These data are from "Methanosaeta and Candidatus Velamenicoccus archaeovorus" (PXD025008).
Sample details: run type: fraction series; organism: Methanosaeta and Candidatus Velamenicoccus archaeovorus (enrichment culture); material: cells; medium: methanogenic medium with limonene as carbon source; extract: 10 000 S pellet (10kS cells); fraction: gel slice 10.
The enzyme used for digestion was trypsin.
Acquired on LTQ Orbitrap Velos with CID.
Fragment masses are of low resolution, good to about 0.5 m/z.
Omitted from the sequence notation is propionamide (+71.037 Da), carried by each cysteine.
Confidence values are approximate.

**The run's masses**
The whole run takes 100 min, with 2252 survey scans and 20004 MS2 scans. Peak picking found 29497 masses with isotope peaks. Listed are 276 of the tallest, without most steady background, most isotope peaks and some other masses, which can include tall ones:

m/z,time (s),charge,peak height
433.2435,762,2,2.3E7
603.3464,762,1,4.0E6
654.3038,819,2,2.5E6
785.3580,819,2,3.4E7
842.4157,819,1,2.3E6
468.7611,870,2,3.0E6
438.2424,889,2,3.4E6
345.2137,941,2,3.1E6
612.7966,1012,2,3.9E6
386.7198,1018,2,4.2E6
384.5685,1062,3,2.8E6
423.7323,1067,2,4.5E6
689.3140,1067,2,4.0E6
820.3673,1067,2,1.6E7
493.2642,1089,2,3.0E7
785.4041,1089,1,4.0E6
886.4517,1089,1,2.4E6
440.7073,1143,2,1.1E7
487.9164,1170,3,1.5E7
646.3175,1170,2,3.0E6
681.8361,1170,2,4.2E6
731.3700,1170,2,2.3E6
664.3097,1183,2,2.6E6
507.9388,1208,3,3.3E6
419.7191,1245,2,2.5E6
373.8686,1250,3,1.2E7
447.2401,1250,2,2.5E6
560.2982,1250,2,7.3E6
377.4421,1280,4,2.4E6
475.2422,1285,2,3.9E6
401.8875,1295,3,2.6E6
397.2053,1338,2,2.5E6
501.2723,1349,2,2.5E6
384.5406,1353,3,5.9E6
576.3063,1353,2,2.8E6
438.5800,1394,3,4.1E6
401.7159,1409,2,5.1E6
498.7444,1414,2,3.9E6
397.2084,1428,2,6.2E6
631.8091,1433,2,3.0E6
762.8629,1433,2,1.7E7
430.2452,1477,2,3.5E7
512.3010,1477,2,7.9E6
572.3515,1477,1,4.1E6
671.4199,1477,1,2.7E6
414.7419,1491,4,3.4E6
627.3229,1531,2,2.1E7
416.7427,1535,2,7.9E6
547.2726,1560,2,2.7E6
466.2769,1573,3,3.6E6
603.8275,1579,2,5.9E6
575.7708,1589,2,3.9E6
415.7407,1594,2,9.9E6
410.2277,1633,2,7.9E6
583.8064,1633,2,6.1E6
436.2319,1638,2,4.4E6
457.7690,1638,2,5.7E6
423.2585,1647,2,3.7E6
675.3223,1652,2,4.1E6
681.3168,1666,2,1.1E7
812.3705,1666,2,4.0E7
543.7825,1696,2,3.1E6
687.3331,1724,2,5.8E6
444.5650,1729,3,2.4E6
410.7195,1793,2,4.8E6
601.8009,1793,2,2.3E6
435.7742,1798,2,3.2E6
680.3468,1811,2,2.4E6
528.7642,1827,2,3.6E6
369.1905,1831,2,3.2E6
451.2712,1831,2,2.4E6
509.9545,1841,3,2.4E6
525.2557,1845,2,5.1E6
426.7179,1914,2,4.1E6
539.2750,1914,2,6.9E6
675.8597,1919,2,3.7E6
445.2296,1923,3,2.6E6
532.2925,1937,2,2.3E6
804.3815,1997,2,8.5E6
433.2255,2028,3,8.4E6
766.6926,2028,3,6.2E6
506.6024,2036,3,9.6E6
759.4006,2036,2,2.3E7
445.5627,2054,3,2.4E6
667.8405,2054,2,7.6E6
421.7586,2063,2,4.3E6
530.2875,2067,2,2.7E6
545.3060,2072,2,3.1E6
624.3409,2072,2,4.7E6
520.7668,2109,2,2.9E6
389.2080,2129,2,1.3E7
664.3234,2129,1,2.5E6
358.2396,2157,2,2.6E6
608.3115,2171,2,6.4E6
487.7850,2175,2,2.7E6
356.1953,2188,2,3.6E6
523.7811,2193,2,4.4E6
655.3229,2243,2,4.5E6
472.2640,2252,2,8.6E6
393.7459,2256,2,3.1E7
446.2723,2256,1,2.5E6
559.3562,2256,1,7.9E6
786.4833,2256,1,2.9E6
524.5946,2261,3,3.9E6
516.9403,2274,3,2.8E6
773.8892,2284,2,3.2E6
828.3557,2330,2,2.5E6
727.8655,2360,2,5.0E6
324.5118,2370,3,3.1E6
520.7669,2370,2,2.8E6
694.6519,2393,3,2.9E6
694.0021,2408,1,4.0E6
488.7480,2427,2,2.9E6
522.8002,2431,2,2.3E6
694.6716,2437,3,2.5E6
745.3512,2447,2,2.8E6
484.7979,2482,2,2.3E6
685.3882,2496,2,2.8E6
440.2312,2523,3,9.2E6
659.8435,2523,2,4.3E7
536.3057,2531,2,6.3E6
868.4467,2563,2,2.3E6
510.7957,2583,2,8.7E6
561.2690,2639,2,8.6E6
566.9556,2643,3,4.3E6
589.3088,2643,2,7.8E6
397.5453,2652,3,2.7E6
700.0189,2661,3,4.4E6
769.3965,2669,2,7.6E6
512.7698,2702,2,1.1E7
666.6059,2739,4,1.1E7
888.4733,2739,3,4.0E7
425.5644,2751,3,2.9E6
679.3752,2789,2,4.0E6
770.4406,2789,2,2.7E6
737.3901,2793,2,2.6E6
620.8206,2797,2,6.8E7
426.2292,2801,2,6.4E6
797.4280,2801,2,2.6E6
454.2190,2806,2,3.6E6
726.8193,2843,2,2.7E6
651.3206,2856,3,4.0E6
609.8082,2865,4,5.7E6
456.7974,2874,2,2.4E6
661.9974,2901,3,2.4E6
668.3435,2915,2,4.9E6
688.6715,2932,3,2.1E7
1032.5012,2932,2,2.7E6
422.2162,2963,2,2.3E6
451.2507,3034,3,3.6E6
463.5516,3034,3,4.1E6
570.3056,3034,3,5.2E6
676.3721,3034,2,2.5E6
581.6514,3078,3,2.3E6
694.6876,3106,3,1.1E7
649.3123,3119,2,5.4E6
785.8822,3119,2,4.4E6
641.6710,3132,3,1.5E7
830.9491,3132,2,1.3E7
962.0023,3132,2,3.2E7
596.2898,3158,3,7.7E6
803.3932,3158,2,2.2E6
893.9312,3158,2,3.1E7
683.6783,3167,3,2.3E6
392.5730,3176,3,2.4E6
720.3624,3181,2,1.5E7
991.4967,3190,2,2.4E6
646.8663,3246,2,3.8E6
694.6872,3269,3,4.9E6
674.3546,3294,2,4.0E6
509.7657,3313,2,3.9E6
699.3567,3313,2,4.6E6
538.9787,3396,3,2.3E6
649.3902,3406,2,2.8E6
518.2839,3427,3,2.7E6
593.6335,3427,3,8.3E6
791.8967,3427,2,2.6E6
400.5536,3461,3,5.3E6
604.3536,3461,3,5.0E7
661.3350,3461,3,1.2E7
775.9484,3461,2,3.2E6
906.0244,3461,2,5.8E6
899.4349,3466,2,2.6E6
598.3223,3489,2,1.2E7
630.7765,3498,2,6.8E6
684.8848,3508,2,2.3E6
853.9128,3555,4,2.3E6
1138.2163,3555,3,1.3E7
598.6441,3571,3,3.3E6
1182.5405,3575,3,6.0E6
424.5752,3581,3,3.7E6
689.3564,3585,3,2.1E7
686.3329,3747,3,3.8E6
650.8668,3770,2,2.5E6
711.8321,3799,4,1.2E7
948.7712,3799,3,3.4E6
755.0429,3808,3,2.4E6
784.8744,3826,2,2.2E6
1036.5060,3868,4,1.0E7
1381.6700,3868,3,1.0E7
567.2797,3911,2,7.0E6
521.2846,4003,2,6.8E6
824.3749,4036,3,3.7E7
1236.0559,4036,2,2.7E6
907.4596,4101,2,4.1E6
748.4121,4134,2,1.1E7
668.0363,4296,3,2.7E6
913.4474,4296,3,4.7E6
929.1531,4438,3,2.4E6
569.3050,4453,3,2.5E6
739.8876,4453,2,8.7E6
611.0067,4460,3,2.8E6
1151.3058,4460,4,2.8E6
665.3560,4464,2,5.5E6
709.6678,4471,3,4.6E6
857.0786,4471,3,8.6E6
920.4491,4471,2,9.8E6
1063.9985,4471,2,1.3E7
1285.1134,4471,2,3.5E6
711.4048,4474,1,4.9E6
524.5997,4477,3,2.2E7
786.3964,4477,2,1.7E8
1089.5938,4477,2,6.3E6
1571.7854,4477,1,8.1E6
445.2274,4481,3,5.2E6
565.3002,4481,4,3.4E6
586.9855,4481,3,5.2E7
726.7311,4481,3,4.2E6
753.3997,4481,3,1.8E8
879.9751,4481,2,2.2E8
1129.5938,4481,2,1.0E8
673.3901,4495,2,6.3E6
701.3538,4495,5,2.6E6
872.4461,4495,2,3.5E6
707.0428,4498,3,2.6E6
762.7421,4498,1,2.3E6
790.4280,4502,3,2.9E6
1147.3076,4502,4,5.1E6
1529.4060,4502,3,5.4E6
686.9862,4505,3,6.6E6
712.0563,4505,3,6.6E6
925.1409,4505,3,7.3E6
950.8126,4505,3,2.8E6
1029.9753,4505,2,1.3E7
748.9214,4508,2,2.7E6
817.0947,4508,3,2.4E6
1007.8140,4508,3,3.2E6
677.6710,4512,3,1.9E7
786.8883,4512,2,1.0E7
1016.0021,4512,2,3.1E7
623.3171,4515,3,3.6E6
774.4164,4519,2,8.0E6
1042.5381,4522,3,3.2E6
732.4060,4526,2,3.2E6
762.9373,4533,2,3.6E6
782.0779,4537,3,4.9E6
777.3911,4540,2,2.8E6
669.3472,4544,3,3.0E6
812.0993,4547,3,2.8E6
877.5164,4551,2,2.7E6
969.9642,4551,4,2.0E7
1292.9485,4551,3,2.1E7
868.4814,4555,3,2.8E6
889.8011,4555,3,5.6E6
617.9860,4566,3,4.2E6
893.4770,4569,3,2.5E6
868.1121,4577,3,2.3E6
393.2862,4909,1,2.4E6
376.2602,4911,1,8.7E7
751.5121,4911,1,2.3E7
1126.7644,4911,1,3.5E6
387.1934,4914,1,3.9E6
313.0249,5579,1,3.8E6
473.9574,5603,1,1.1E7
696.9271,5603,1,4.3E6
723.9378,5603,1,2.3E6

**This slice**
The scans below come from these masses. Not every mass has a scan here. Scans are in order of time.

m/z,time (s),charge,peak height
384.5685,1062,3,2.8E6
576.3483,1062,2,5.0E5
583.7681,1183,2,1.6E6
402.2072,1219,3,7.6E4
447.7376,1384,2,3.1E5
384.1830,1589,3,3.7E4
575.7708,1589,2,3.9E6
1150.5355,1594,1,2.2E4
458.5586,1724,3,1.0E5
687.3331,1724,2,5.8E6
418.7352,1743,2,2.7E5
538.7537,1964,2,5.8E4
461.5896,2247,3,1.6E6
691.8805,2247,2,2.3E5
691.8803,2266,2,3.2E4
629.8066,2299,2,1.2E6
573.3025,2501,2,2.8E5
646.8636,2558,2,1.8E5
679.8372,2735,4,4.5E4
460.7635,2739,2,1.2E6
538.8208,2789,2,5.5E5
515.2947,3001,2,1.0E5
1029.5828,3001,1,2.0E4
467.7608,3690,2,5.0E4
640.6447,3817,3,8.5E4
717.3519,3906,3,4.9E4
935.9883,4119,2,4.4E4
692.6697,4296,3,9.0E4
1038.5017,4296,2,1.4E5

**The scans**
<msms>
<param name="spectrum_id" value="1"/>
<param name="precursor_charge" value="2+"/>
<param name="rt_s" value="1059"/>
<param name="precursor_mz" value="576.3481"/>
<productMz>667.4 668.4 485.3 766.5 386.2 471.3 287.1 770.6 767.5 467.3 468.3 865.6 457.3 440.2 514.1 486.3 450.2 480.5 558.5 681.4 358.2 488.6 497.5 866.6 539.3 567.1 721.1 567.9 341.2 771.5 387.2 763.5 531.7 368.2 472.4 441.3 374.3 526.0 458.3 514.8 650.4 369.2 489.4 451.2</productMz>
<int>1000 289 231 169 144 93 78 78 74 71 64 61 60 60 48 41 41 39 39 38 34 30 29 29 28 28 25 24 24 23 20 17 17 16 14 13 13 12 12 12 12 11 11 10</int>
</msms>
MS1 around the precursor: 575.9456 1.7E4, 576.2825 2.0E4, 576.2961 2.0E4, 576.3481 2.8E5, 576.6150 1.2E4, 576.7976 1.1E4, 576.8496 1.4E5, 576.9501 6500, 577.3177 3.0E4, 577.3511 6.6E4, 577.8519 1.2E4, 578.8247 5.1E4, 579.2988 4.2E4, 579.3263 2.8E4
Peak assignments:
- y3+ +ARK, 374.3
- y4+ +P, 471.3
- y6+ +PV, 667.4
- y7+ +V, 766.5
- y8+ +V, 865.6
- y9++ +Q, 497.5
- b3+ +TGQ, 287.1
- b4+ +V, 386.2
- b5+ +V, 485.3
- b7+ +PV, 681.4
- b5-H2O+, 467.3
- a4+, 358.2
- a5+, 457.3
- b4+ iso1, 387.2
- y4+ iso1, 472.4
- b5+ iso1, 486.3
- y6+ iso1, 668.4
- y7+ iso1, 767.5
- y8+ iso1, 866.6
Candidates, best first: {"TGQVVPVPARK": 0.99}

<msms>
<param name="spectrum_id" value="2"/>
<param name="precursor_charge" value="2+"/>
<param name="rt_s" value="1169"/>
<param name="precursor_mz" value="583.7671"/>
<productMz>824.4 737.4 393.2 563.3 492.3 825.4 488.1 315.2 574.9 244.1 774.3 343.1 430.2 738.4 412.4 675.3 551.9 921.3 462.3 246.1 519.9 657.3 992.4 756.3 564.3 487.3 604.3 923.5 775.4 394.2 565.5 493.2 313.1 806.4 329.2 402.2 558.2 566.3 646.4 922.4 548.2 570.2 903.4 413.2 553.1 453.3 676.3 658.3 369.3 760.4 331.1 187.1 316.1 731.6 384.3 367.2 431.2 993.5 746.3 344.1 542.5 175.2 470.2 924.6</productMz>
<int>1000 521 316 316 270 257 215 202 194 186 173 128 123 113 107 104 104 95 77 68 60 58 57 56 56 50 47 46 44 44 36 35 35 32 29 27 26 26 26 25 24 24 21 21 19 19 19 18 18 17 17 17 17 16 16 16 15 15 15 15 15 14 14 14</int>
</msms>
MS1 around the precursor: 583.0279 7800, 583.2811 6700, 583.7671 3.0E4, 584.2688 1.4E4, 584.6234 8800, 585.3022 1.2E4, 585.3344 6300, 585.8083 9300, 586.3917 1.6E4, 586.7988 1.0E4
Peak assignments:
- y2+ +AR, 246.1
- y3+ +M[Oxidation], 393.2
- y4+ +V, 492.3
- y5+ +A, 563.3
- y6+ +C, 737.4
- y7+ +S, 824.4
- y8+ +V, 923.5
- y8++, 462.3
- y9++ +D, 519.9
- y10++ +G, 548.2
- b3+ +AGD, 244.1
- b4+ +V, 343.1
- b5+ +S, 430.2
- b6+ +C, 604.3
- b7+ +A, 675.3
- b8+ +V, 774.3
- b9+ +M[Oxidation], 921.3
- b10+ +A, 992.4
- y7-H2O+, 806.4
- b7-H2O+, 657.3
- b8-H2O+, 756.3
- b9-H2O+, 903.4
- a4+, 315.2
- a5+, 402.2
- precursor-H2O++, 574.9
- y3+ iso1, 394.2
- b5+ iso1, 431.2
- y4+ iso1, 493.2
- y5+ iso1, 564.3
- b7-H2O+ iso1, 658.3
- b7+ iso1, 676.3
- y6+ iso1, 738.4
- b8+ iso1, 775.4
- y7+ iso1, 825.4
- b9+ iso1, 922.4
- y8+ iso1, 924.6
- b10+ iso1, 993.5
Candidates, best first: {"AGDVSCAVM[Oxidation]AR": 0.99}

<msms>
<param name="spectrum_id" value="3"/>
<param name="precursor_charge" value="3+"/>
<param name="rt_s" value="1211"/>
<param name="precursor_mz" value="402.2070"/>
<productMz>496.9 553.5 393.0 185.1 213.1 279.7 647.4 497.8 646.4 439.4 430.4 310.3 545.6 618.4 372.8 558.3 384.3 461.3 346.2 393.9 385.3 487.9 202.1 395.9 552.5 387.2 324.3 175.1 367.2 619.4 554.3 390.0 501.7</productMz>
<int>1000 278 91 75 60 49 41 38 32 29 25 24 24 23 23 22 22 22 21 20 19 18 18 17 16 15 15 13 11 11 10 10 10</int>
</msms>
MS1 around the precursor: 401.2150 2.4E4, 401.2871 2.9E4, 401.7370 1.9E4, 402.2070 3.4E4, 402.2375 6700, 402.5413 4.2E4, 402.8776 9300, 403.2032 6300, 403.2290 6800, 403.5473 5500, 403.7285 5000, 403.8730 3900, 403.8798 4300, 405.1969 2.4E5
Peak assignments: nothing assigned
Candidates, best first: no reliable match

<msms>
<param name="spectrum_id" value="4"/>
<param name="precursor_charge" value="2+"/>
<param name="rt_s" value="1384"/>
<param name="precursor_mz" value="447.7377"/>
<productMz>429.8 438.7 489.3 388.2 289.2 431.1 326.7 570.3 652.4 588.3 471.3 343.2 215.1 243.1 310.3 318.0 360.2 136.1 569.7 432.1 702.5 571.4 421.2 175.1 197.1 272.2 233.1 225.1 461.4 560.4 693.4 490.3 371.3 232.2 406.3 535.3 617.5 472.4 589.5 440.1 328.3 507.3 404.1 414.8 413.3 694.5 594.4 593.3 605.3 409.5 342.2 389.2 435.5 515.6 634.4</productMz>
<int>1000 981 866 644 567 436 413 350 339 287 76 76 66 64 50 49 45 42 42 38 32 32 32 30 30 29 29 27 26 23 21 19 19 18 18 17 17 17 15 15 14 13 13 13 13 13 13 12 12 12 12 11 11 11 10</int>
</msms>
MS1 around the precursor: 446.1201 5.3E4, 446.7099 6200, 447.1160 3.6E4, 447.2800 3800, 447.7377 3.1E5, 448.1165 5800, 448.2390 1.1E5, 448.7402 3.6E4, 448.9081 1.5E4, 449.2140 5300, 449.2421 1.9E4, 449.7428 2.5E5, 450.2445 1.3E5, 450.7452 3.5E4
Peak assignments:
- y1+ +R, 175.1
- y2+ +N, 289.2
- y3+ +V, 388.2
- y4+ +T, 489.3
- y5+ +Y, 652.4
- y5++, 326.7
- b2+ +EI, 243.1
- y2-NH3+, 272.2
- y4-H2O+, 471.3
- b2-H2O+, 225.1
- b5-H2O+, 588.3
- b6-H2O+, 702.5
- a2+, 215.1
- precursor-H2O++, 438.7
- immonium Y, 136.1
- y3+ iso1, 389.2
- y4-H2O+ iso1, 472.4
- y4+ iso1, 490.3
- b5-H2O+ iso1, 589.5
Candidates, best first: {"EIYTVNR": 0.99}

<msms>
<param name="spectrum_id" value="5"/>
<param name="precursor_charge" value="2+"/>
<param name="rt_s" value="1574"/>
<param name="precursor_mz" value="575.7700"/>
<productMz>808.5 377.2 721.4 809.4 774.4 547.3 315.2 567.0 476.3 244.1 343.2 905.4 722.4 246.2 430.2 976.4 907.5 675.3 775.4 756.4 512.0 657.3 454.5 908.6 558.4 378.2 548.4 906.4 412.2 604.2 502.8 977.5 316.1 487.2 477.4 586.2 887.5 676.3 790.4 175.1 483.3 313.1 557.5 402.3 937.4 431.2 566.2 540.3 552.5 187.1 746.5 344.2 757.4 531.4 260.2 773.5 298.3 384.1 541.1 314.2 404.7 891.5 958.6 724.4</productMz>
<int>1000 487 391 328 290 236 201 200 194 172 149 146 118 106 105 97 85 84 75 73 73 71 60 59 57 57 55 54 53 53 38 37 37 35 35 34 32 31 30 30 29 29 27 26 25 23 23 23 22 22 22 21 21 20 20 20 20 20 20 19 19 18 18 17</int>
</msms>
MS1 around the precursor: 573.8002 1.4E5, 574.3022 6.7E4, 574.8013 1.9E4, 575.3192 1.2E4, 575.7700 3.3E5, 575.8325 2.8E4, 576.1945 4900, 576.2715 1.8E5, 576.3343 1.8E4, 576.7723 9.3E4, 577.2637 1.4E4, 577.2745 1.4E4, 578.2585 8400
Against scan 2, this peptide measures about 15.99 Da lighter. Shared peaks include scan 2's b3+, b4+, b5+, b6+, b7+, b8+ and y2+. Moved by the same mass: scan 2's b9+ to 905.4, b10+ to 976.4, y3+ to 377.2, y4+ to 476.3, y5+ to 547.3.
Peak assignments:
- y1+ +R, 175.1
- y2+ +A, 246.2
- y3+ +M, 377.2
- y4+ +V, 476.3
- y5+ +A, 547.3
- y6+ +C, 721.4
- y7+ +S, 808.5
- y8+ +V, 907.5
- y9++ +D, 512.0
- y10++ +G, 540.3
- b3+ +AGD, 244.1
- b4+ +V, 343.2
- b5+ +S, 430.2
- b6+ +C, 604.2
- b7+ +A, 675.3
- b8+ +V, 774.4
- b9+ +M, 905.4
- b10+ +A, 976.4
- y7-H2O+, 790.4
- b5-H2O+, 412.2
- b6-H2O+, 586.2
- b7-H2O+, 657.3
- b8-H2O+, 756.4
- a4+, 315.2
- a5+, 402.3
- precursor-H2O++, 567.0
- y3+ iso1, 378.2
- b5+ iso1, 431.2
- y4+ iso1, 477.4
- y5+ iso1, 548.4
- b7+ iso1, 676.3
- y6+ iso1, 722.4
- b8-H2O+ iso1, 757.4
- b8+ iso1, 775.4
- y7+ iso1, 809.4
- b9+ iso1, 906.4
- y8+ iso1, 908.6
- b10+ iso1, 977.5
Candidates, best first: {"AGDVSCAVMAR": 0.99}

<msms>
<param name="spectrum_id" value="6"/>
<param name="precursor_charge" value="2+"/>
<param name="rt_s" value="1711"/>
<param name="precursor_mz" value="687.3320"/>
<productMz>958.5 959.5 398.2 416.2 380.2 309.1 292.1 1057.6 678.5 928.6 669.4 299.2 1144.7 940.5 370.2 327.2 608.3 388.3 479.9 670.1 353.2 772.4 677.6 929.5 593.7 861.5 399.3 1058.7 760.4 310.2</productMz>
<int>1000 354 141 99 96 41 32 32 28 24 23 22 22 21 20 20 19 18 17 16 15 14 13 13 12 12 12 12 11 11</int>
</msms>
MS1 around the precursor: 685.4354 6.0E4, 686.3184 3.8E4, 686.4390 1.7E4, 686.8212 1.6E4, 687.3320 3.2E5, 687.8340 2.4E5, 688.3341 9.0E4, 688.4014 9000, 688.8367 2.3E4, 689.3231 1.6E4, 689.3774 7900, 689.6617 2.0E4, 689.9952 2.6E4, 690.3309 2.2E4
Peak assignments:
- y6++, 380.2
- y8+ +PT, 958.5
- y9+ +V, 1057.6
- y10+ +S, 1144.7
- b5+, 416.2
- b9+, 772.4
- y2-H2O+, 292.1
- y8-H2O+, 940.5
- b4-H2O+, 299.2
- b5-H2O+, 398.2
- precursor-H2O++, 678.5
- b5-H2O+ iso1, 399.3
- y8+ iso1, 959.5
- y9+ iso1, 1058.7
Candidates, best first: {"ASASVPTGTYEYK": 0.99}

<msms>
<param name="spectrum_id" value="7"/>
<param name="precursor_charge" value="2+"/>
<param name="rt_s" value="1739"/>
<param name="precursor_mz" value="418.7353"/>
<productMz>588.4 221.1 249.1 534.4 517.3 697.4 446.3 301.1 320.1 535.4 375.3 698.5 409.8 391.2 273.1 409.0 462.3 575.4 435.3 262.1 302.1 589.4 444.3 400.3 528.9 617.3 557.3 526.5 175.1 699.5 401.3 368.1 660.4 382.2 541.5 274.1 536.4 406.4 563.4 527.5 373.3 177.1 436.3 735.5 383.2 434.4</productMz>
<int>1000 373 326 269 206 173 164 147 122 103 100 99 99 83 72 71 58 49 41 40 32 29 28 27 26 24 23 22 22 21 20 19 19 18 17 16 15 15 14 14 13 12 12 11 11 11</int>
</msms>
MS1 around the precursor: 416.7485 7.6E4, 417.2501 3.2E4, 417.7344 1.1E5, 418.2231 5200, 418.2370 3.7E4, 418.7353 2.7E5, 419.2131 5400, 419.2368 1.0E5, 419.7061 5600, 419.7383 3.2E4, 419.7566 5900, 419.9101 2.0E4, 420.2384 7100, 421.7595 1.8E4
Peak assignments:
- y1+ +R, 175.1
- y2+ +S, 262.1
- y3+ +L, 375.3
- y4+ +A, 446.3
- y5+ +A, 517.3
- y6+ +A, 588.4
- b2+ +TF, 249.1
- b3+ +A, 320.1
- b4+ +A, 391.2
- b5+ +A, 462.3
- b6+ +L, 575.4
- b5-H2O+, 444.3
- b6-H2O+, 557.3
- a2+, 221.1
- precursor-H2O++, 409.8
- y6+ iso1, 589.4
Candidates, best first: {"TFAAALSR": 0.99}

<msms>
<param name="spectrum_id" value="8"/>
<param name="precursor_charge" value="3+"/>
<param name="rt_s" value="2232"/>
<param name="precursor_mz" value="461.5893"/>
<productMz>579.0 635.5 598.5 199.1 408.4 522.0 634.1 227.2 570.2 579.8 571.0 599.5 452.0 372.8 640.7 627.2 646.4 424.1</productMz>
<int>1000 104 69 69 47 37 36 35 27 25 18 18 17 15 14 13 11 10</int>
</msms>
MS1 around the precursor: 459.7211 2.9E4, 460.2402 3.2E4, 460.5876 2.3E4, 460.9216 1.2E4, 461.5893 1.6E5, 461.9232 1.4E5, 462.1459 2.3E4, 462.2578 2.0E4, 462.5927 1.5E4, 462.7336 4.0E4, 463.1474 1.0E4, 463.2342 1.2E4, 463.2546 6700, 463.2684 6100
Peak assignments:
- y9++, 522.0
- y10++ +N, 579.0
- y11++ +I, 635.5
- b2+ +LI, 227.2
- a2+, 199.1
Candidates, best first: {"LINNIAHGEVFR": 0.90}

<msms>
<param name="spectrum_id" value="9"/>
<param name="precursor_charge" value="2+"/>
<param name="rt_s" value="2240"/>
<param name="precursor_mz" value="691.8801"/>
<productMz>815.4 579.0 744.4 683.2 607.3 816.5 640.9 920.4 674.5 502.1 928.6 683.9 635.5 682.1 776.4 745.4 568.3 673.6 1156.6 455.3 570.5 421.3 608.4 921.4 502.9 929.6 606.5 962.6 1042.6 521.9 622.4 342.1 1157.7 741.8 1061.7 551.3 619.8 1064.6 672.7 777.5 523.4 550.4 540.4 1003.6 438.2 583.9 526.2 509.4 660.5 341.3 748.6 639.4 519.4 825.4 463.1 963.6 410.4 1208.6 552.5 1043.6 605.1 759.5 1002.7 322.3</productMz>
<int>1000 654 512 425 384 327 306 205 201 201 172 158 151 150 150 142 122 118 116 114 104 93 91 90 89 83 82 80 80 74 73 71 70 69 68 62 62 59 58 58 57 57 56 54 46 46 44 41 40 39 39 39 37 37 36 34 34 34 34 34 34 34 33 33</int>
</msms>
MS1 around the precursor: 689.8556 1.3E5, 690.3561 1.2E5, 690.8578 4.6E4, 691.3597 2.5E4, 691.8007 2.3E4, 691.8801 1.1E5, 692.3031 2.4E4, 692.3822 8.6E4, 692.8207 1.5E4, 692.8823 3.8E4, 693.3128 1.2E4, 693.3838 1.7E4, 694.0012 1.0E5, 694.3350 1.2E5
Same neutral mass as scan 8, at another charge and at about the same time. The peaks in common include scan 8's y9++, y10++ and y11++.
Peak assignments:
- y2+ +FR, 322.3
- y3+ +V, 421.3
- y5+ +GE, 607.3
- y6+ +H, 744.4
- y7+ +A, 815.4
- y8+ +I, 928.6
- y9+ +N, 1042.6
- y9++, 521.9
- y10+ +N, 1156.6
- y10++, 579.0
- y11++ +I, 635.5
- b3+ +LIN, 341.3
- b4+ +N, 455.3
- b5+ +I, 568.3
- b6+ +A, 639.4
- b7+ +H, 776.4
- b9+ +GE, 962.6
- b10+ +V, 1061.7
- b11+ +F, 1208.6
- b4-NH3+, 438.2
- b5-NH3+, 551.3
- b6-NH3+, 622.4
- b7-NH3+, 759.5
- a5+, 540.4
- a7+, 748.6
- precursor-H2O++, 683.2
- y5+ iso1, 608.4
- y6+ iso1, 745.4
- b7+ iso1, 777.5
- y7+ iso1, 816.5
- y8+ iso1, 929.6
- b9+ iso1, 963.6
- y10+ iso1, 1157.7
Candidates, best first: {"LINNIAHGEVFR": 0.99}

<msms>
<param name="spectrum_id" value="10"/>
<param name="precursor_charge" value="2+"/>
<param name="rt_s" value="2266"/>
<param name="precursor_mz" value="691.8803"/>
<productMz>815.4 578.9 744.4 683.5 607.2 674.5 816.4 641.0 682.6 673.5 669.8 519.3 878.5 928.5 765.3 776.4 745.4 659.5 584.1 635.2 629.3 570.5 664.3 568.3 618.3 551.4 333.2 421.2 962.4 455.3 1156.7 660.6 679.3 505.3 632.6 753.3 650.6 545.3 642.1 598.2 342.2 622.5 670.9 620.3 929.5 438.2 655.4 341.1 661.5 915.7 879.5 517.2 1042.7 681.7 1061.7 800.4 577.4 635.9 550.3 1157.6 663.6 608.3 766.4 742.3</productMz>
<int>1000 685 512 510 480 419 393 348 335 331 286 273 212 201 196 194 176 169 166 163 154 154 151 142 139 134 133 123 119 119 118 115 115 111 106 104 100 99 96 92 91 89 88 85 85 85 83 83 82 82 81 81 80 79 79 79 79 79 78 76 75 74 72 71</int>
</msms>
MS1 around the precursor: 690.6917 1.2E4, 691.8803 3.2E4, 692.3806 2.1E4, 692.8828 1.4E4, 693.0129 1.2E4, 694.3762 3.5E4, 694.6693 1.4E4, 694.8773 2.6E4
Same precursor as scan 9 and at about the same time. The peaks in common include that scan's y3+, y5+, y6+, y7+, y8+, y9+, y10+ and y10++.
Peak assignments:
- y3+ +VFR, 421.2
- y5+ +GE, 607.2
- y6+ +H, 744.4
- y7+ +A, 815.4
- y8+ +I, 928.5
- y9+ +N, 1042.7
- y10+ +N, 1156.7
- y10++, 578.9
- b3+ +LIN, 341.1
- b4+ +N, 455.3
- b5+ +I, 568.3
- b7+ +AH, 776.4
- b9+ +GE, 962.4
- b10+ +V, 1061.7
- b4-NH3+, 438.2
- b5-NH3+, 551.4
- b6-NH3+, 622.5
- precursor-H2O++, 682.6
- y5+ iso1, 608.3
- y6+ iso1, 745.4
- y7+ iso1, 816.4
- y8+ iso1, 929.5
- y10+ iso1, 1157.6
Candidates, best first: {"LINNIAHGEVFR": 0.99}

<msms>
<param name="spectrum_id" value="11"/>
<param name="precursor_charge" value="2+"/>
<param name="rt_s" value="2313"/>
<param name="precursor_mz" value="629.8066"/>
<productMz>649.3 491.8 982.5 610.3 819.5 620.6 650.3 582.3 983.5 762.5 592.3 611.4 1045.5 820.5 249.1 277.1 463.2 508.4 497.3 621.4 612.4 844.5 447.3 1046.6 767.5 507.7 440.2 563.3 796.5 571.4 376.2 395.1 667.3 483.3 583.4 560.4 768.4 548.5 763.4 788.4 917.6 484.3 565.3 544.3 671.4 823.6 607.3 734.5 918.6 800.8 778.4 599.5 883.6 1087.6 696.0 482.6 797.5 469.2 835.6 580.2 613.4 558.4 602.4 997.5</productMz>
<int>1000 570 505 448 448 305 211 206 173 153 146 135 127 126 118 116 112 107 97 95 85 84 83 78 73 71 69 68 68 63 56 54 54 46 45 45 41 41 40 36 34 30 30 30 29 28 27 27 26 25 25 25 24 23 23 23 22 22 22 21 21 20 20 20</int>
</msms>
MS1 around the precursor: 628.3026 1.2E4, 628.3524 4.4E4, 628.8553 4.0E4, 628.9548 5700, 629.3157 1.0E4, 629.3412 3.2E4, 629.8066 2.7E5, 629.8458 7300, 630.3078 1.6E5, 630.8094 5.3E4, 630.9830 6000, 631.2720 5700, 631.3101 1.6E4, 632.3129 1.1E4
Peak assignments:
- y3+ +NSR, 376.2
- y4+ +S, 463.2
- y5+ +E, 592.3
- y6+ +G, 649.3
- y7+ +I, 762.5
- y8+ +G, 819.5
- y9+ +Y, 982.5
- y9++, 491.8
- b2+ +YL, 277.1
- b3+ +Y, 440.2
- b4+ +G, 497.3
- b5+ +I, 610.3
- b6+ +G, 667.3
- b7+ +E, 796.5
- b8+ +S, 883.6
- b9+ +N, 997.5
- b7-H2O+, 778.4
- a2+, 249.1
- a4+, 469.2
- a5+, 582.3
- precursor-H2O++, 620.6
- b5+ iso1, 611.4
- y6+ iso1, 650.3
- y7+ iso1, 763.4
- b7+ iso1, 797.5
- y8+ iso1, 820.5
- y9+ iso1, 983.5
Candidates, best first: {"YLYGIGESNSR": 0.99}

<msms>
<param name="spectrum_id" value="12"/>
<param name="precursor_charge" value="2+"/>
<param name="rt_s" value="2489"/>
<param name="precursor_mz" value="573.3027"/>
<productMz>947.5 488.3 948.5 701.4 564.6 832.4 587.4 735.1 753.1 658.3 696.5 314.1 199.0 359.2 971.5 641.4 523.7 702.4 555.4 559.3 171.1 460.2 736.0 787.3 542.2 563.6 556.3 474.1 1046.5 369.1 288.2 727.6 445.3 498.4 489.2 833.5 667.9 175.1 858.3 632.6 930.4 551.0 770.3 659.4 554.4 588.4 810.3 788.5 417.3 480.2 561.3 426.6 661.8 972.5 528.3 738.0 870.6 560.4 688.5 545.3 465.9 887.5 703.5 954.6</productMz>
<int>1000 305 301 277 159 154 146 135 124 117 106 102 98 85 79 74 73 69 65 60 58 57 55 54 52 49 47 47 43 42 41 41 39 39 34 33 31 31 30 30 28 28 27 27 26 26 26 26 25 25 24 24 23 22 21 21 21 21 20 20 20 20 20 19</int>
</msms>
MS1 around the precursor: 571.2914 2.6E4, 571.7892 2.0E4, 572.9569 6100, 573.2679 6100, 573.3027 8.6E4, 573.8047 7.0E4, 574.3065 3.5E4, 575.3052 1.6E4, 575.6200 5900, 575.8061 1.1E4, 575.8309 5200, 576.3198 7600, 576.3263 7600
Peak assignments:
- y1+ +R, 175.1
- y2+ +L, 288.2
- y3+ +A, 359.2
- y4+ +E, 488.3
- y5+ +V, 587.4
- y6+ +N, 701.4
- y7+ +M, 832.4
- y8+ +D, 947.5
- y9+ +V, 1046.5
- b2+ +VV, 199.0
- b3+ +D, 314.1
- b4+ +M, 445.3
- b5+ +N, 559.3
- b6+ +V, 658.3
- b7+ +E, 787.3
- b8+ +A, 858.3
- b9+ +L, 971.5
- y8-NH3+, 930.4
- b5-NH3+, 542.2
- b6-NH3+, 641.4
- b7-NH3+, 770.3
- a2+, 171.1
- precursor-H2O++, 564.6
- y4+ iso1, 489.2
- b5+ iso1, 560.4
- y5+ iso1, 588.4
- b6+ iso1, 659.4
- y6+ iso1, 702.4
- b7+ iso1, 788.5
- y7+ iso1, 833.5
- y8+ iso1, 948.5
- b9+ iso1, 972.5
Candidates, best first: {"VVDMNVEALR": 0.99}

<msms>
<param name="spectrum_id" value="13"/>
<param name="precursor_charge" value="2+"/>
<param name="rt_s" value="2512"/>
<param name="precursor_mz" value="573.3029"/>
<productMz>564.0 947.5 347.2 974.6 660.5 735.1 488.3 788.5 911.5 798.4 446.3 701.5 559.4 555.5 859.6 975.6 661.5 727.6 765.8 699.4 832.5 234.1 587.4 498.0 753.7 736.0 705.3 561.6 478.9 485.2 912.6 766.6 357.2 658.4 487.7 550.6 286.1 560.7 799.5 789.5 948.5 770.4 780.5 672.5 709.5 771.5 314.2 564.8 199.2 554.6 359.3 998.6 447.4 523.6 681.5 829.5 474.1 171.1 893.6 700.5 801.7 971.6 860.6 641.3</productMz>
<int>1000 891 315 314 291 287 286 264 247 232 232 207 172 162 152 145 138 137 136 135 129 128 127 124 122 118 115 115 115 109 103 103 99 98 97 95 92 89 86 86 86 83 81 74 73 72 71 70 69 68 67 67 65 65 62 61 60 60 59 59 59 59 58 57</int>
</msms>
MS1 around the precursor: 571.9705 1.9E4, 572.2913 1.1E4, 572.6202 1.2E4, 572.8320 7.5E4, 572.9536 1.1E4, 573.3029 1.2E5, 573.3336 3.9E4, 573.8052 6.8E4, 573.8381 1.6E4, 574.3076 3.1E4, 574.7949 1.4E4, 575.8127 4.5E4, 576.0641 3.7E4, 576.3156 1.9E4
The same precursor as scan 12 and at about the same time. Shared peaks include that scan's b6+, b9+, y3+, y4+, y5+, y6+, y7+ and y8+.
Peak assignments:
- y3+ +ALR, 359.3
- y4+ +E, 488.3
- y5+ +V, 587.4
- y6+ +N, 701.5
- y7+ +M, 832.5
- y8+ +D, 947.5
- b2+ +VV, 199.2
- b3+ +D, 314.2
- b5+ +MN, 559.4
- b6+ +V, 658.4
- b9+ +EAL, 971.6
- b6-NH3+, 641.3
- b7-NH3+, 770.4
- a2+, 171.1
- a3+, 286.1
- precursor-H2O++, 564.0
- y8+ iso1, 948.5
Candidates, best first: {"VVDMNVEALR": 0.99}

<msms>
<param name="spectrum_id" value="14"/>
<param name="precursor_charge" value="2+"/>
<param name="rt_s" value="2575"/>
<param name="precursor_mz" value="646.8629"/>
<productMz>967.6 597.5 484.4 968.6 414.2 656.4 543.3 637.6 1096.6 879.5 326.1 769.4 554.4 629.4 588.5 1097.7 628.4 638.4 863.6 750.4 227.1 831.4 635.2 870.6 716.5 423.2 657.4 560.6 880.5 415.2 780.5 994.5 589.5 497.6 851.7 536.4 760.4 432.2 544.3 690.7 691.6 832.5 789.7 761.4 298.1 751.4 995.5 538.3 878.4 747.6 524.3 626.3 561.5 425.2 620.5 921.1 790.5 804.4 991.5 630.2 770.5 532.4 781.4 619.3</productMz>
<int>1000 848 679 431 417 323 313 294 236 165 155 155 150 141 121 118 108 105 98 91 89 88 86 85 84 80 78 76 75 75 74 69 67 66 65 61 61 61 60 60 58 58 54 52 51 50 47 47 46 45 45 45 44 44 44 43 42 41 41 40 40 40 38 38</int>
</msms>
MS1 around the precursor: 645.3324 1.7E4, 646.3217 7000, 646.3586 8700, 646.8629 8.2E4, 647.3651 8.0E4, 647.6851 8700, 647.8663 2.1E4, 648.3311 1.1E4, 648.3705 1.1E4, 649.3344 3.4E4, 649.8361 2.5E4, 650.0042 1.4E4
Peak assignments:
- y4+, 414.2
- y5+ +E, 543.3
- y6+ +L, 656.4
- y7+ +L, 769.4
- y8+ +T, 870.6
- y9+ +P, 967.6
- y9++, 484.4
- y10+ +E, 1096.6
- y11++ +P, 597.5
- b3+ +VPE, 326.1
- b4+ +P, 423.2
- b5+ +T, 524.3
- b7+ +LL, 750.4
- b8+ +E, 879.5
- y11-H2O++, 588.5
- b6-H2O+, 619.3
- a3+, 298.1
- y4+ iso1, 415.2
- y5+ iso1, 544.3
- y6+ iso1, 657.4
- y7+ iso1, 770.5
- b8+ iso1, 880.5
- y9+ iso1, 968.6
- y10+ iso1, 1097.7
Candidates, best first: {"VPEPTLLEPAAR": 0.99}

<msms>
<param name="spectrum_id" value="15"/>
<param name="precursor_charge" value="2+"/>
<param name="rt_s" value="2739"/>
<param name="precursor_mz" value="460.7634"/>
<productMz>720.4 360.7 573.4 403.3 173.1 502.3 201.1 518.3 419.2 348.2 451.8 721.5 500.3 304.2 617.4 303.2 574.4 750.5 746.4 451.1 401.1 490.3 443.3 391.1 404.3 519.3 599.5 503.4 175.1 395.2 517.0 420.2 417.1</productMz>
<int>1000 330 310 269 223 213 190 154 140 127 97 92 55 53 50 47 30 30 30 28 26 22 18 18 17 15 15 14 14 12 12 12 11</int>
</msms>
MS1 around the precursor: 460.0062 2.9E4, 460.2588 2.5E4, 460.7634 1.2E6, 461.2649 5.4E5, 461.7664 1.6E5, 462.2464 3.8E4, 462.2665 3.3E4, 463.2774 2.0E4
Peak assignments:
- y1+ +R, 175.1
- y2+ +E, 304.2
- y3+ +V, 403.3
- y4+ +V, 502.3
- y5+ +A, 573.4
- y6+ +F, 720.4
- y6++, 360.7
- b2+ +SL, 201.1
- b3+ +F, 348.2
- b4+ +A, 419.2
- b5+ +V, 518.3
- b6+ +V, 617.4
- b7+ +E, 746.4
- b4-H2O+, 401.1
- b5-H2O+, 500.3
- a2+, 173.1
- a5+, 490.3
- precursor-H2O++, 451.8
- y3+ iso1, 404.3
- b4+ iso1, 420.2
- y4+ iso1, 503.4
- b5+ iso1, 519.3
- y5+ iso1, 574.4
- y6+ iso1, 721.5
Candidates, best first: {"SLFAVVER": 0.99}

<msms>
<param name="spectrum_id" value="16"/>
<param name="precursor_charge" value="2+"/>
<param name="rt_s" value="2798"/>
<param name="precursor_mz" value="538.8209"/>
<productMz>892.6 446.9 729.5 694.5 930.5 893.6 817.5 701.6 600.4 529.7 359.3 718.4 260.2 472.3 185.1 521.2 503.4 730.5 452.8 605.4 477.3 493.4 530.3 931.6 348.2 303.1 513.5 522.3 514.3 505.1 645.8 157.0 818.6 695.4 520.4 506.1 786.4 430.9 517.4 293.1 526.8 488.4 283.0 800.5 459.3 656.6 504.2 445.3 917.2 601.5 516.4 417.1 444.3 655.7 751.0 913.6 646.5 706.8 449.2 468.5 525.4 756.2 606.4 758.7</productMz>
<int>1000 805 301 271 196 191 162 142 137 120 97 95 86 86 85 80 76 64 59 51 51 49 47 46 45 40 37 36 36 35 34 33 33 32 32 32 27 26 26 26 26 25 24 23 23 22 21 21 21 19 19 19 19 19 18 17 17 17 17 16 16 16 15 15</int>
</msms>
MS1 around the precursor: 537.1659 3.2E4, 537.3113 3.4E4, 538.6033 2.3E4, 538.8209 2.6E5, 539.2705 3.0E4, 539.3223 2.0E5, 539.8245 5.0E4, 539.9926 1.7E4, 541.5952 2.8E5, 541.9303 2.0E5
Peak assignments:
- y2+ +LK, 260.2
- y3+ +V, 359.3
- y4+ +I, 472.3
- y5+ +Q, 600.4
- y6+ +E, 729.5
- y7+ +Y, 892.6
- y7++, 446.9
- y8++ +L, 503.4
- b2+ +AL, 185.1
- b3+ +Y, 348.2
- b4+ +E, 477.3
- b5+ +Q, 605.4
- b6+ +I, 718.4
- b7+ +V, 817.5
- b8+ +L, 930.5
- b4-H2O+, 459.3
- precursor-H2O++, 529.7
- y5+ iso1, 601.5
- b5+ iso1, 606.4
- y6+ iso1, 730.5
- b7+ iso1, 818.6
- y7+ iso1, 893.6
- b8+ iso1, 931.6
Candidates, best first: {"ALYEQIVLK": 0.99}

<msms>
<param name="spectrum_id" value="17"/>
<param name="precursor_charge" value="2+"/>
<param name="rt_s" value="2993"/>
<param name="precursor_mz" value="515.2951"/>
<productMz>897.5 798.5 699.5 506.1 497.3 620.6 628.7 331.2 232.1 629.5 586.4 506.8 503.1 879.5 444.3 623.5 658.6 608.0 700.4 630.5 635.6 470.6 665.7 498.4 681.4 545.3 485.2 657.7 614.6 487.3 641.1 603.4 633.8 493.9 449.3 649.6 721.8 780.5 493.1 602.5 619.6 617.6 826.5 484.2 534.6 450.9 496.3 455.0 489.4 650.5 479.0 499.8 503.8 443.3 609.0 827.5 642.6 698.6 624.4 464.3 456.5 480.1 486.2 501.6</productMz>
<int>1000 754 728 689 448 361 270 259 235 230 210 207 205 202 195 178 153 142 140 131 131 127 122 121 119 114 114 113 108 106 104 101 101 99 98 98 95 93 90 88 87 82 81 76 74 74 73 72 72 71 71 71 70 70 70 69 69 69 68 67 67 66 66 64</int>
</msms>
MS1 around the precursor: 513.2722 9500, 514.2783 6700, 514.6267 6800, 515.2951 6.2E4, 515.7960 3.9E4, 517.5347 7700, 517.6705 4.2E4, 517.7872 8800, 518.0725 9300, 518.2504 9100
Peak assignments:
- y2+ +VN, 232.1
- y3+ +V, 331.2
- y4+ +L, 444.3
- y5+ +T, 545.3
- b4+, 485.2
- b5+ +T, 586.4
- b6+ +L, 699.5
- b7+ +V, 798.5
- b8+ +V, 897.5
- b6-H2O+, 681.4
- b7-H2O+, 780.5
- b8-H2O+, 879.5
- precursor-H2O++, 506.1
- b6+ iso1, 700.4
Candidates, best first: {"ILEETLVVN": 0.99}

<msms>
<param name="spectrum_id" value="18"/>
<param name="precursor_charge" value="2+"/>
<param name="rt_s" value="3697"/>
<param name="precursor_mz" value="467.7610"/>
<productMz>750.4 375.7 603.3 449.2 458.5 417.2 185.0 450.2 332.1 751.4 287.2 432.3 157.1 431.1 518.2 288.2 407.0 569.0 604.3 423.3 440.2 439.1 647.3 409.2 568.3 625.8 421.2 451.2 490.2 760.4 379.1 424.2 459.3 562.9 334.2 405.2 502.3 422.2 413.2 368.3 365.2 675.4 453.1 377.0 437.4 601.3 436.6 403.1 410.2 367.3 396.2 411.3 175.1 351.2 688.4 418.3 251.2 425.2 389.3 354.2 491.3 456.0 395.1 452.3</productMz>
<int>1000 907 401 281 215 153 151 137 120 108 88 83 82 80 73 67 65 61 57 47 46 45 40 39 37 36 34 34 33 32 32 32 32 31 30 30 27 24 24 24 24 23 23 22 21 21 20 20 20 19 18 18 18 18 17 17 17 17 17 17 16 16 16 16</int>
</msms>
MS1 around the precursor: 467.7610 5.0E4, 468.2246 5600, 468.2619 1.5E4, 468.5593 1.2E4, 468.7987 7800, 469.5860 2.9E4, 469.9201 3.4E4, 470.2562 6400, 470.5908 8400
Peak assignments:
- y1+ +R, 175.1
- y2+ +L, 288.2
- y3+ +E, 417.2
- y4+ +W, 603.3
- y5+ +F, 750.4
- y5++, 375.7
- y6++ +L, 432.3
- b2+ +AL, 185.0
- b3+ +F, 332.1
- b4+ +W, 518.2
- b5+ +E, 647.3
- b6+ +L, 760.4
- a2+ or y1-H2O+, 157.1
- precursor-H2O++, 458.5
- y3+ iso1, 418.3
- y4+ iso1, 604.3
- y5+ iso1, 751.4
Candidates, best first: {"ALFWELR": 0.99}

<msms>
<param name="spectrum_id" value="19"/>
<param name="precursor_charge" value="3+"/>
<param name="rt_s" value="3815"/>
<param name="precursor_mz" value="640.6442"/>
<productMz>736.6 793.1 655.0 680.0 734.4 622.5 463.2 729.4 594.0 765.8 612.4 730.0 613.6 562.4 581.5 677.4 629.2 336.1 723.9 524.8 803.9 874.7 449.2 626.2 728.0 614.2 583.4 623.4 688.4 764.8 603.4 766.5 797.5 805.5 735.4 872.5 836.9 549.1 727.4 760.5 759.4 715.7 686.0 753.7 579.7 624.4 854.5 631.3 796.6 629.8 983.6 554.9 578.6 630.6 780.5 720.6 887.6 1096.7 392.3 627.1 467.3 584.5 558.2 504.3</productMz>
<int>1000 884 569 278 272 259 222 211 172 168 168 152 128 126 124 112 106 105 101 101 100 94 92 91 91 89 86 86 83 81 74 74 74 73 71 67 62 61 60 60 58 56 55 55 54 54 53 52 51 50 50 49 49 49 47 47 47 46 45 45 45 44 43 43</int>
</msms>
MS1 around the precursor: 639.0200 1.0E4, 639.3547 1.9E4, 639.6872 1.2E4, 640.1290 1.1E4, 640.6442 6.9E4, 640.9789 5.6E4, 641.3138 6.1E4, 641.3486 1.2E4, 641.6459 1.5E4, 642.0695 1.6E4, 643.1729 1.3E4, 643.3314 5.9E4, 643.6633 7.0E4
Peak assignments:
- y3+ +CAK, 392.3
- y4+ +A, 463.2
- y5+ +V, 562.4
- y6+ +D, 677.4
- y7+ +G, 734.4
- y8+ +A, 805.5
- y9++ +K, 467.3
- y10++ +D, 524.8
- y11++ +L, 581.5
- y12++ +F, 655.0
- y13++ +Y, 736.6
- y14++ +L, 793.1
- y15++ +Y, 874.7
- y15+++, 583.4
- b3+ +DGY, 336.1
- b4+ +L, 449.2
- b5+ +Y, 612.4
- b6+ +F, 759.4
- b7+ +L, 872.5
- b10++ +DKA, 594.0
- b11++ +G, 622.5
- b12++ +D, 680.0
- b13++ +V, 729.4
- b14++ +A, 764.8
- b16++ +CA, 887.6
- b7-H2O+, 854.5
- y7+ iso1, 735.4
Candidates, best first: {"DGYLYFLDKAGDVACAK": 0.99}

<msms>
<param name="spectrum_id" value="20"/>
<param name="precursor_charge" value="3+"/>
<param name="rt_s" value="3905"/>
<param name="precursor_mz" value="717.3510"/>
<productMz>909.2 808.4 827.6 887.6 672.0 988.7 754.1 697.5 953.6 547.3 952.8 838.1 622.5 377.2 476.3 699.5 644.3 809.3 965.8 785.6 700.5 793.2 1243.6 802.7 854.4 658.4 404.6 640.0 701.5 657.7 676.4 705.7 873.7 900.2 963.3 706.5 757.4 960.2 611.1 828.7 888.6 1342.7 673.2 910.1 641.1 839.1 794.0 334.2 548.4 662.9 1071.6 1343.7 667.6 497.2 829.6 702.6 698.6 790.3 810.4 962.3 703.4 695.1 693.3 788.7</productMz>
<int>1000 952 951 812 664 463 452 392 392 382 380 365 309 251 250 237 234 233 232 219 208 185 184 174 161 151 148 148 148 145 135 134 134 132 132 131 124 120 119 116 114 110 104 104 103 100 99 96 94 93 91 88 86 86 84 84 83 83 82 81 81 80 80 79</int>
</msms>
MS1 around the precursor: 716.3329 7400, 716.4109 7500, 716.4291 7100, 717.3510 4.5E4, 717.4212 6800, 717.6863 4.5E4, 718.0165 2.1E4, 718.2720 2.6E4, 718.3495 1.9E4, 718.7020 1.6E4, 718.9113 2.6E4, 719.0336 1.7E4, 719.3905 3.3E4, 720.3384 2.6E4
Against scan 5, this peptide measures about 999.51 Da heavier. Shared peaks include scan 5's y3+, y4+, y5+ and y7+. Shifted by that mass: scan 5's b3+ to 1243.6 (b11+ here), b4+ to 1342.7 (b12+ here).
Peak assignments:
- y3+ +MAR, 377.2
- y4+ +V, 476.3
- y5+ +A, 547.3
- y7+ +SC, 808.4
- y12++, 640.0
- y13++ +D, 697.5
- y14++ +I, 754.1
- y15++ +F, 827.6
- y16++ +Y, 909.2
- y17++ +L, 965.8
- b3+ +GYL, 334.2
- b4+ +Y, 497.2
- b5+ +F, 644.3
- b6+ +I, 757.4
- b9+ +DKA, 1071.6
- b11+ +GD, 1243.6
- b11++, 622.5
- b12+ +V, 1342.7
- b12++, 672.0
- b14++ +SC, 802.7
- b15++ +A, 838.1
- b16++ +V, 887.6
- b17++ +M, 952.8
- b18++ +A, 988.7
- y7-H2O+, 790.3
- b7-H2O+, 854.4
- b12-H2O++, 662.9
- y5+ iso1, 548.4
- y7+ iso1, 809.3
- b12+ iso1, 1343.7
Candidates, best first: {"GYLYFIDKAGDVSCAVMAR": 0.99}

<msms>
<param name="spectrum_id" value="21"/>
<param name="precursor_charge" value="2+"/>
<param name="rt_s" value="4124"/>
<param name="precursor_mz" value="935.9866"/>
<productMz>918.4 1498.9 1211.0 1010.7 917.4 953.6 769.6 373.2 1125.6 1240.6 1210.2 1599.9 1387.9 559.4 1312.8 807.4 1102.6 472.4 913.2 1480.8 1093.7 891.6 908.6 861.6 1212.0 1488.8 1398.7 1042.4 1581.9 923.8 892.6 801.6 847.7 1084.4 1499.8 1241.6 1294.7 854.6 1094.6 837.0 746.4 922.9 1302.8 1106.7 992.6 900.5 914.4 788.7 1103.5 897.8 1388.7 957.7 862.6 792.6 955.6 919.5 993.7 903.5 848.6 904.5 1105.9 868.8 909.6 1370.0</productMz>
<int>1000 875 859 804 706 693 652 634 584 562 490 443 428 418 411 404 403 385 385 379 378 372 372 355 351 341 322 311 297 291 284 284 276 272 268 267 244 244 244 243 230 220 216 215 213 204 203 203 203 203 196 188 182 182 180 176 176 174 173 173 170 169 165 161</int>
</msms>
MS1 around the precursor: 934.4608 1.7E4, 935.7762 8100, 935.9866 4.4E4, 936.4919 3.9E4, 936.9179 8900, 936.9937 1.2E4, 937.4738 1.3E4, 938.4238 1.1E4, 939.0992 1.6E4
Peak assignments:
- y3+ +TPR, 373.2
- y4+ +W, 559.4
- y6+ +PL, 769.6
- y8+ +PS, 953.6
- y9+ +G, 1010.7
- y10+ +D, 1125.6
- y11+ +D, 1240.6
- y12+ +F, 1387.9
- y13+ +T, 1488.8
- y14++ +L, 801.6
- y15++ +A, 837.0
- b7+, 746.4
- b8+ +D, 861.6
- b9+ +G, 918.4
- b11+ +PS, 1102.6
- b13+ +PL, 1312.8
- b14+ +W, 1498.9
- b15+ +T, 1599.9
- y9-H2O+, 992.6
- y14-H2O++, 792.6
- b9-H2O+, 900.5
- b13-H2O+, 1294.7
- b14-H2O+, 1480.8
- b15-H2O+, 1581.9
- b8+ iso1, 862.6
- b9+ iso1, 919.5
- b11+ iso1, 1103.5
- y11+ iso1, 1241.6
- y12+ iso1, 1388.7
- b14+ iso1, 1499.8
Candidates, best first: {"VVALTFDDGPSPLWTPR": 0.99}

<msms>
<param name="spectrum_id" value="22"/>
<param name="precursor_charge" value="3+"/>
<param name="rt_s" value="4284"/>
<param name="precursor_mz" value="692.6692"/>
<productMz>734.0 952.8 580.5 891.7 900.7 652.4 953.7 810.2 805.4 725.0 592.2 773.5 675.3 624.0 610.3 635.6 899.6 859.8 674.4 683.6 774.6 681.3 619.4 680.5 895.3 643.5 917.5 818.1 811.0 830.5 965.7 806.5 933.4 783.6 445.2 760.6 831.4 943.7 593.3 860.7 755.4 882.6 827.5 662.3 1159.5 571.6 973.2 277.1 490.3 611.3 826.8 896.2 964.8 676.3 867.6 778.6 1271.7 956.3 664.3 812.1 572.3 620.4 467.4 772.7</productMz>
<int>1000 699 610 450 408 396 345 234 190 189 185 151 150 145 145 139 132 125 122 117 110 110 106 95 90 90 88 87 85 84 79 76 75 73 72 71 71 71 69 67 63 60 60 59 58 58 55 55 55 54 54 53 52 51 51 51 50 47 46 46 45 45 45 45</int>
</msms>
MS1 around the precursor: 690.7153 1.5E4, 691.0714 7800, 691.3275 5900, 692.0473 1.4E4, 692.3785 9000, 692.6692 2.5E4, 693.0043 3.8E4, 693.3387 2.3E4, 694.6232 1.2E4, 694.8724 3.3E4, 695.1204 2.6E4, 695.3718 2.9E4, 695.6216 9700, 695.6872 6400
Peak assignments:
- y4+, 490.3
- y5+ +E, 619.4
- y6+ +W, 805.4
- y7+ +Q, 933.4
- y7++, 467.4
- y9+ +PE, 1159.5
- y9++, 580.5
- y10++ +S, 624.0
- y11++ +G, 652.4
- y12++ +Y, 734.0
- y13++ +V, 783.6
- y14++ +S, 826.8
- y15++ +F, 900.7
- b2+ +IY, 277.1
- b5+ +FSV, 610.3
- b6+ +Y, 773.5
- b7+ +G, 830.5
- b8+ +S, 917.5
- b11+ +PEQ, 1271.7
- b16++, 965.7
- y11-H2O++, 643.5
- y12-H2O++, 725.0
- y14-H2O++, 818.1
- y15-H2O++, 891.7
- b6-H2O+, 755.4
- b5+ iso1, 611.3
- y5+ iso1, 620.4
- y6+ iso1, 806.5
Candidates, best first: {"IYFSVYGSPEQWEETLK": 0.99}

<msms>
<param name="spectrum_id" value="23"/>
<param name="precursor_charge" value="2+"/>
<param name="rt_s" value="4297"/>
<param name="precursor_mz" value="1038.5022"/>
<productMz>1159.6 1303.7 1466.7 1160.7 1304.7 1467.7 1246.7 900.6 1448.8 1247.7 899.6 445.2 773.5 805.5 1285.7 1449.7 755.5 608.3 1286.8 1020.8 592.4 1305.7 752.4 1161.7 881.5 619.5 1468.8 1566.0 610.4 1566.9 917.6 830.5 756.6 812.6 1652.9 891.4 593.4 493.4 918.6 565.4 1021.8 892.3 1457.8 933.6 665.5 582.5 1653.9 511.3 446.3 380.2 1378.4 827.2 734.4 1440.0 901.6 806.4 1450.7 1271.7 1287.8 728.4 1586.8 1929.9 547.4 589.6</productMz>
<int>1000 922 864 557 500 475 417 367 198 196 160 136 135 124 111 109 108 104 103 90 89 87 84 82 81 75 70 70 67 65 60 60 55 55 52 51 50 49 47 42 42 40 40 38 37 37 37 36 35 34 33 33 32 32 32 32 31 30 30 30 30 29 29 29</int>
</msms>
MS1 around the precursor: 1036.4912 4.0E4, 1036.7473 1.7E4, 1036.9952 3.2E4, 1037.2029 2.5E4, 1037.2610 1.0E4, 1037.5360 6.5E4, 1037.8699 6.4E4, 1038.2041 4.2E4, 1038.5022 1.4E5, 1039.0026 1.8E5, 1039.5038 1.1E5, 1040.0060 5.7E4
The same neutral mass as scan 22, in a different charge state and at about the same time. Shared peaks include that scan's b8+, b11+, y5+, y6+, y7+, y9+, y14++ and y15++.
Peak assignments:
- y5+, 619.5
- y6+ +W, 805.5
- y7+ +Q, 933.6
- y9+ +PE, 1159.6
- y10+ +S, 1246.7
- y11+ +G, 1303.7
- y12+ +Y, 1466.7
- y14+ +SV, 1652.9
- y14++, 827.2
- y15++ +F, 900.6
- b4+, 511.3
- b5+ +V, 610.4
- b6+ +Y, 773.5
- b7+ +G, 830.5
- b8+ +S, 917.6
- b11+ +PEQ, 1271.7
- b12+ +W, 1457.8
- b13+ +E, 1586.8
- b16+ +ETL, 1929.9
- y11-H2O+, 1285.7
- y12-H2O+, 1448.8
- y15-H2O++, 891.4
- b4-H2O+, 493.4
- b5-H2O+, 592.4
- b6-H2O+, 755.5
- b7-H2O+, 812.6
- b8-H2O+, 899.6
- a5+, 582.5
- b6-H2O+ iso1, 756.6
- y6+ iso1, 806.4
- y9+ iso1, 1160.7
- y10+ iso1, 1247.7
- y11-H2O+ iso1, 1286.8
- y11+ iso1, 1304.7
- y12+ iso1, 1467.7
- y14+ iso1, 1653.9
Candidates, best first: {"IYFSVYGSPEQWEETLK": 0.99}

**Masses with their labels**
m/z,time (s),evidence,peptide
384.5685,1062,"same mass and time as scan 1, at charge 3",TGQVVPVPARK
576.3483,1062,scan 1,TGQVVPVPARK
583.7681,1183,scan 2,AGDVSCAVM[Oxidation]AR
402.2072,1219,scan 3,not assigned
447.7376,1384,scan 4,EIYTVNR
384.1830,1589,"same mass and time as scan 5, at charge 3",AGDVSCAVMAR
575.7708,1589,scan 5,AGDVSCAVMAR
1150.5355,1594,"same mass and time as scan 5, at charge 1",AGDVSCAVMAR
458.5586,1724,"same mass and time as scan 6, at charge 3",ASASVPTGTYEYK
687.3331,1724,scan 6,ASASVPTGTYEYK
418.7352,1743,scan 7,TFAAALSR
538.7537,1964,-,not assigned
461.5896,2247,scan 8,LINNIAHGEVFR
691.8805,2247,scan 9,LINNIAHGEVFR
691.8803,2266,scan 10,LINNIAHGEVFR
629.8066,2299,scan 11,YLYGIGESNSR
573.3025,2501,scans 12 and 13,VVDMNVEALR
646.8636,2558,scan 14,VPEPTLLEPAAR
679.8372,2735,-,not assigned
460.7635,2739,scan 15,SLFAVVER
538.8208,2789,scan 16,ALYEQIVLK
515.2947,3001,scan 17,ILEETLVVN
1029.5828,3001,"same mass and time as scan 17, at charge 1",ILEETLVVN
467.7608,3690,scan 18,ALFWELR
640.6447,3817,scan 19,DGYLYFLDKAGDVACAK
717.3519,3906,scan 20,GYLYFIDKAGDVSCAVMAR
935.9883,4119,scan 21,VVALTFDDGPSPLWTPR
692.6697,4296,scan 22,IYFSVYGSPEQWEETLK
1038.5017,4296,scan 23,IYFSVYGSPEQWEETLK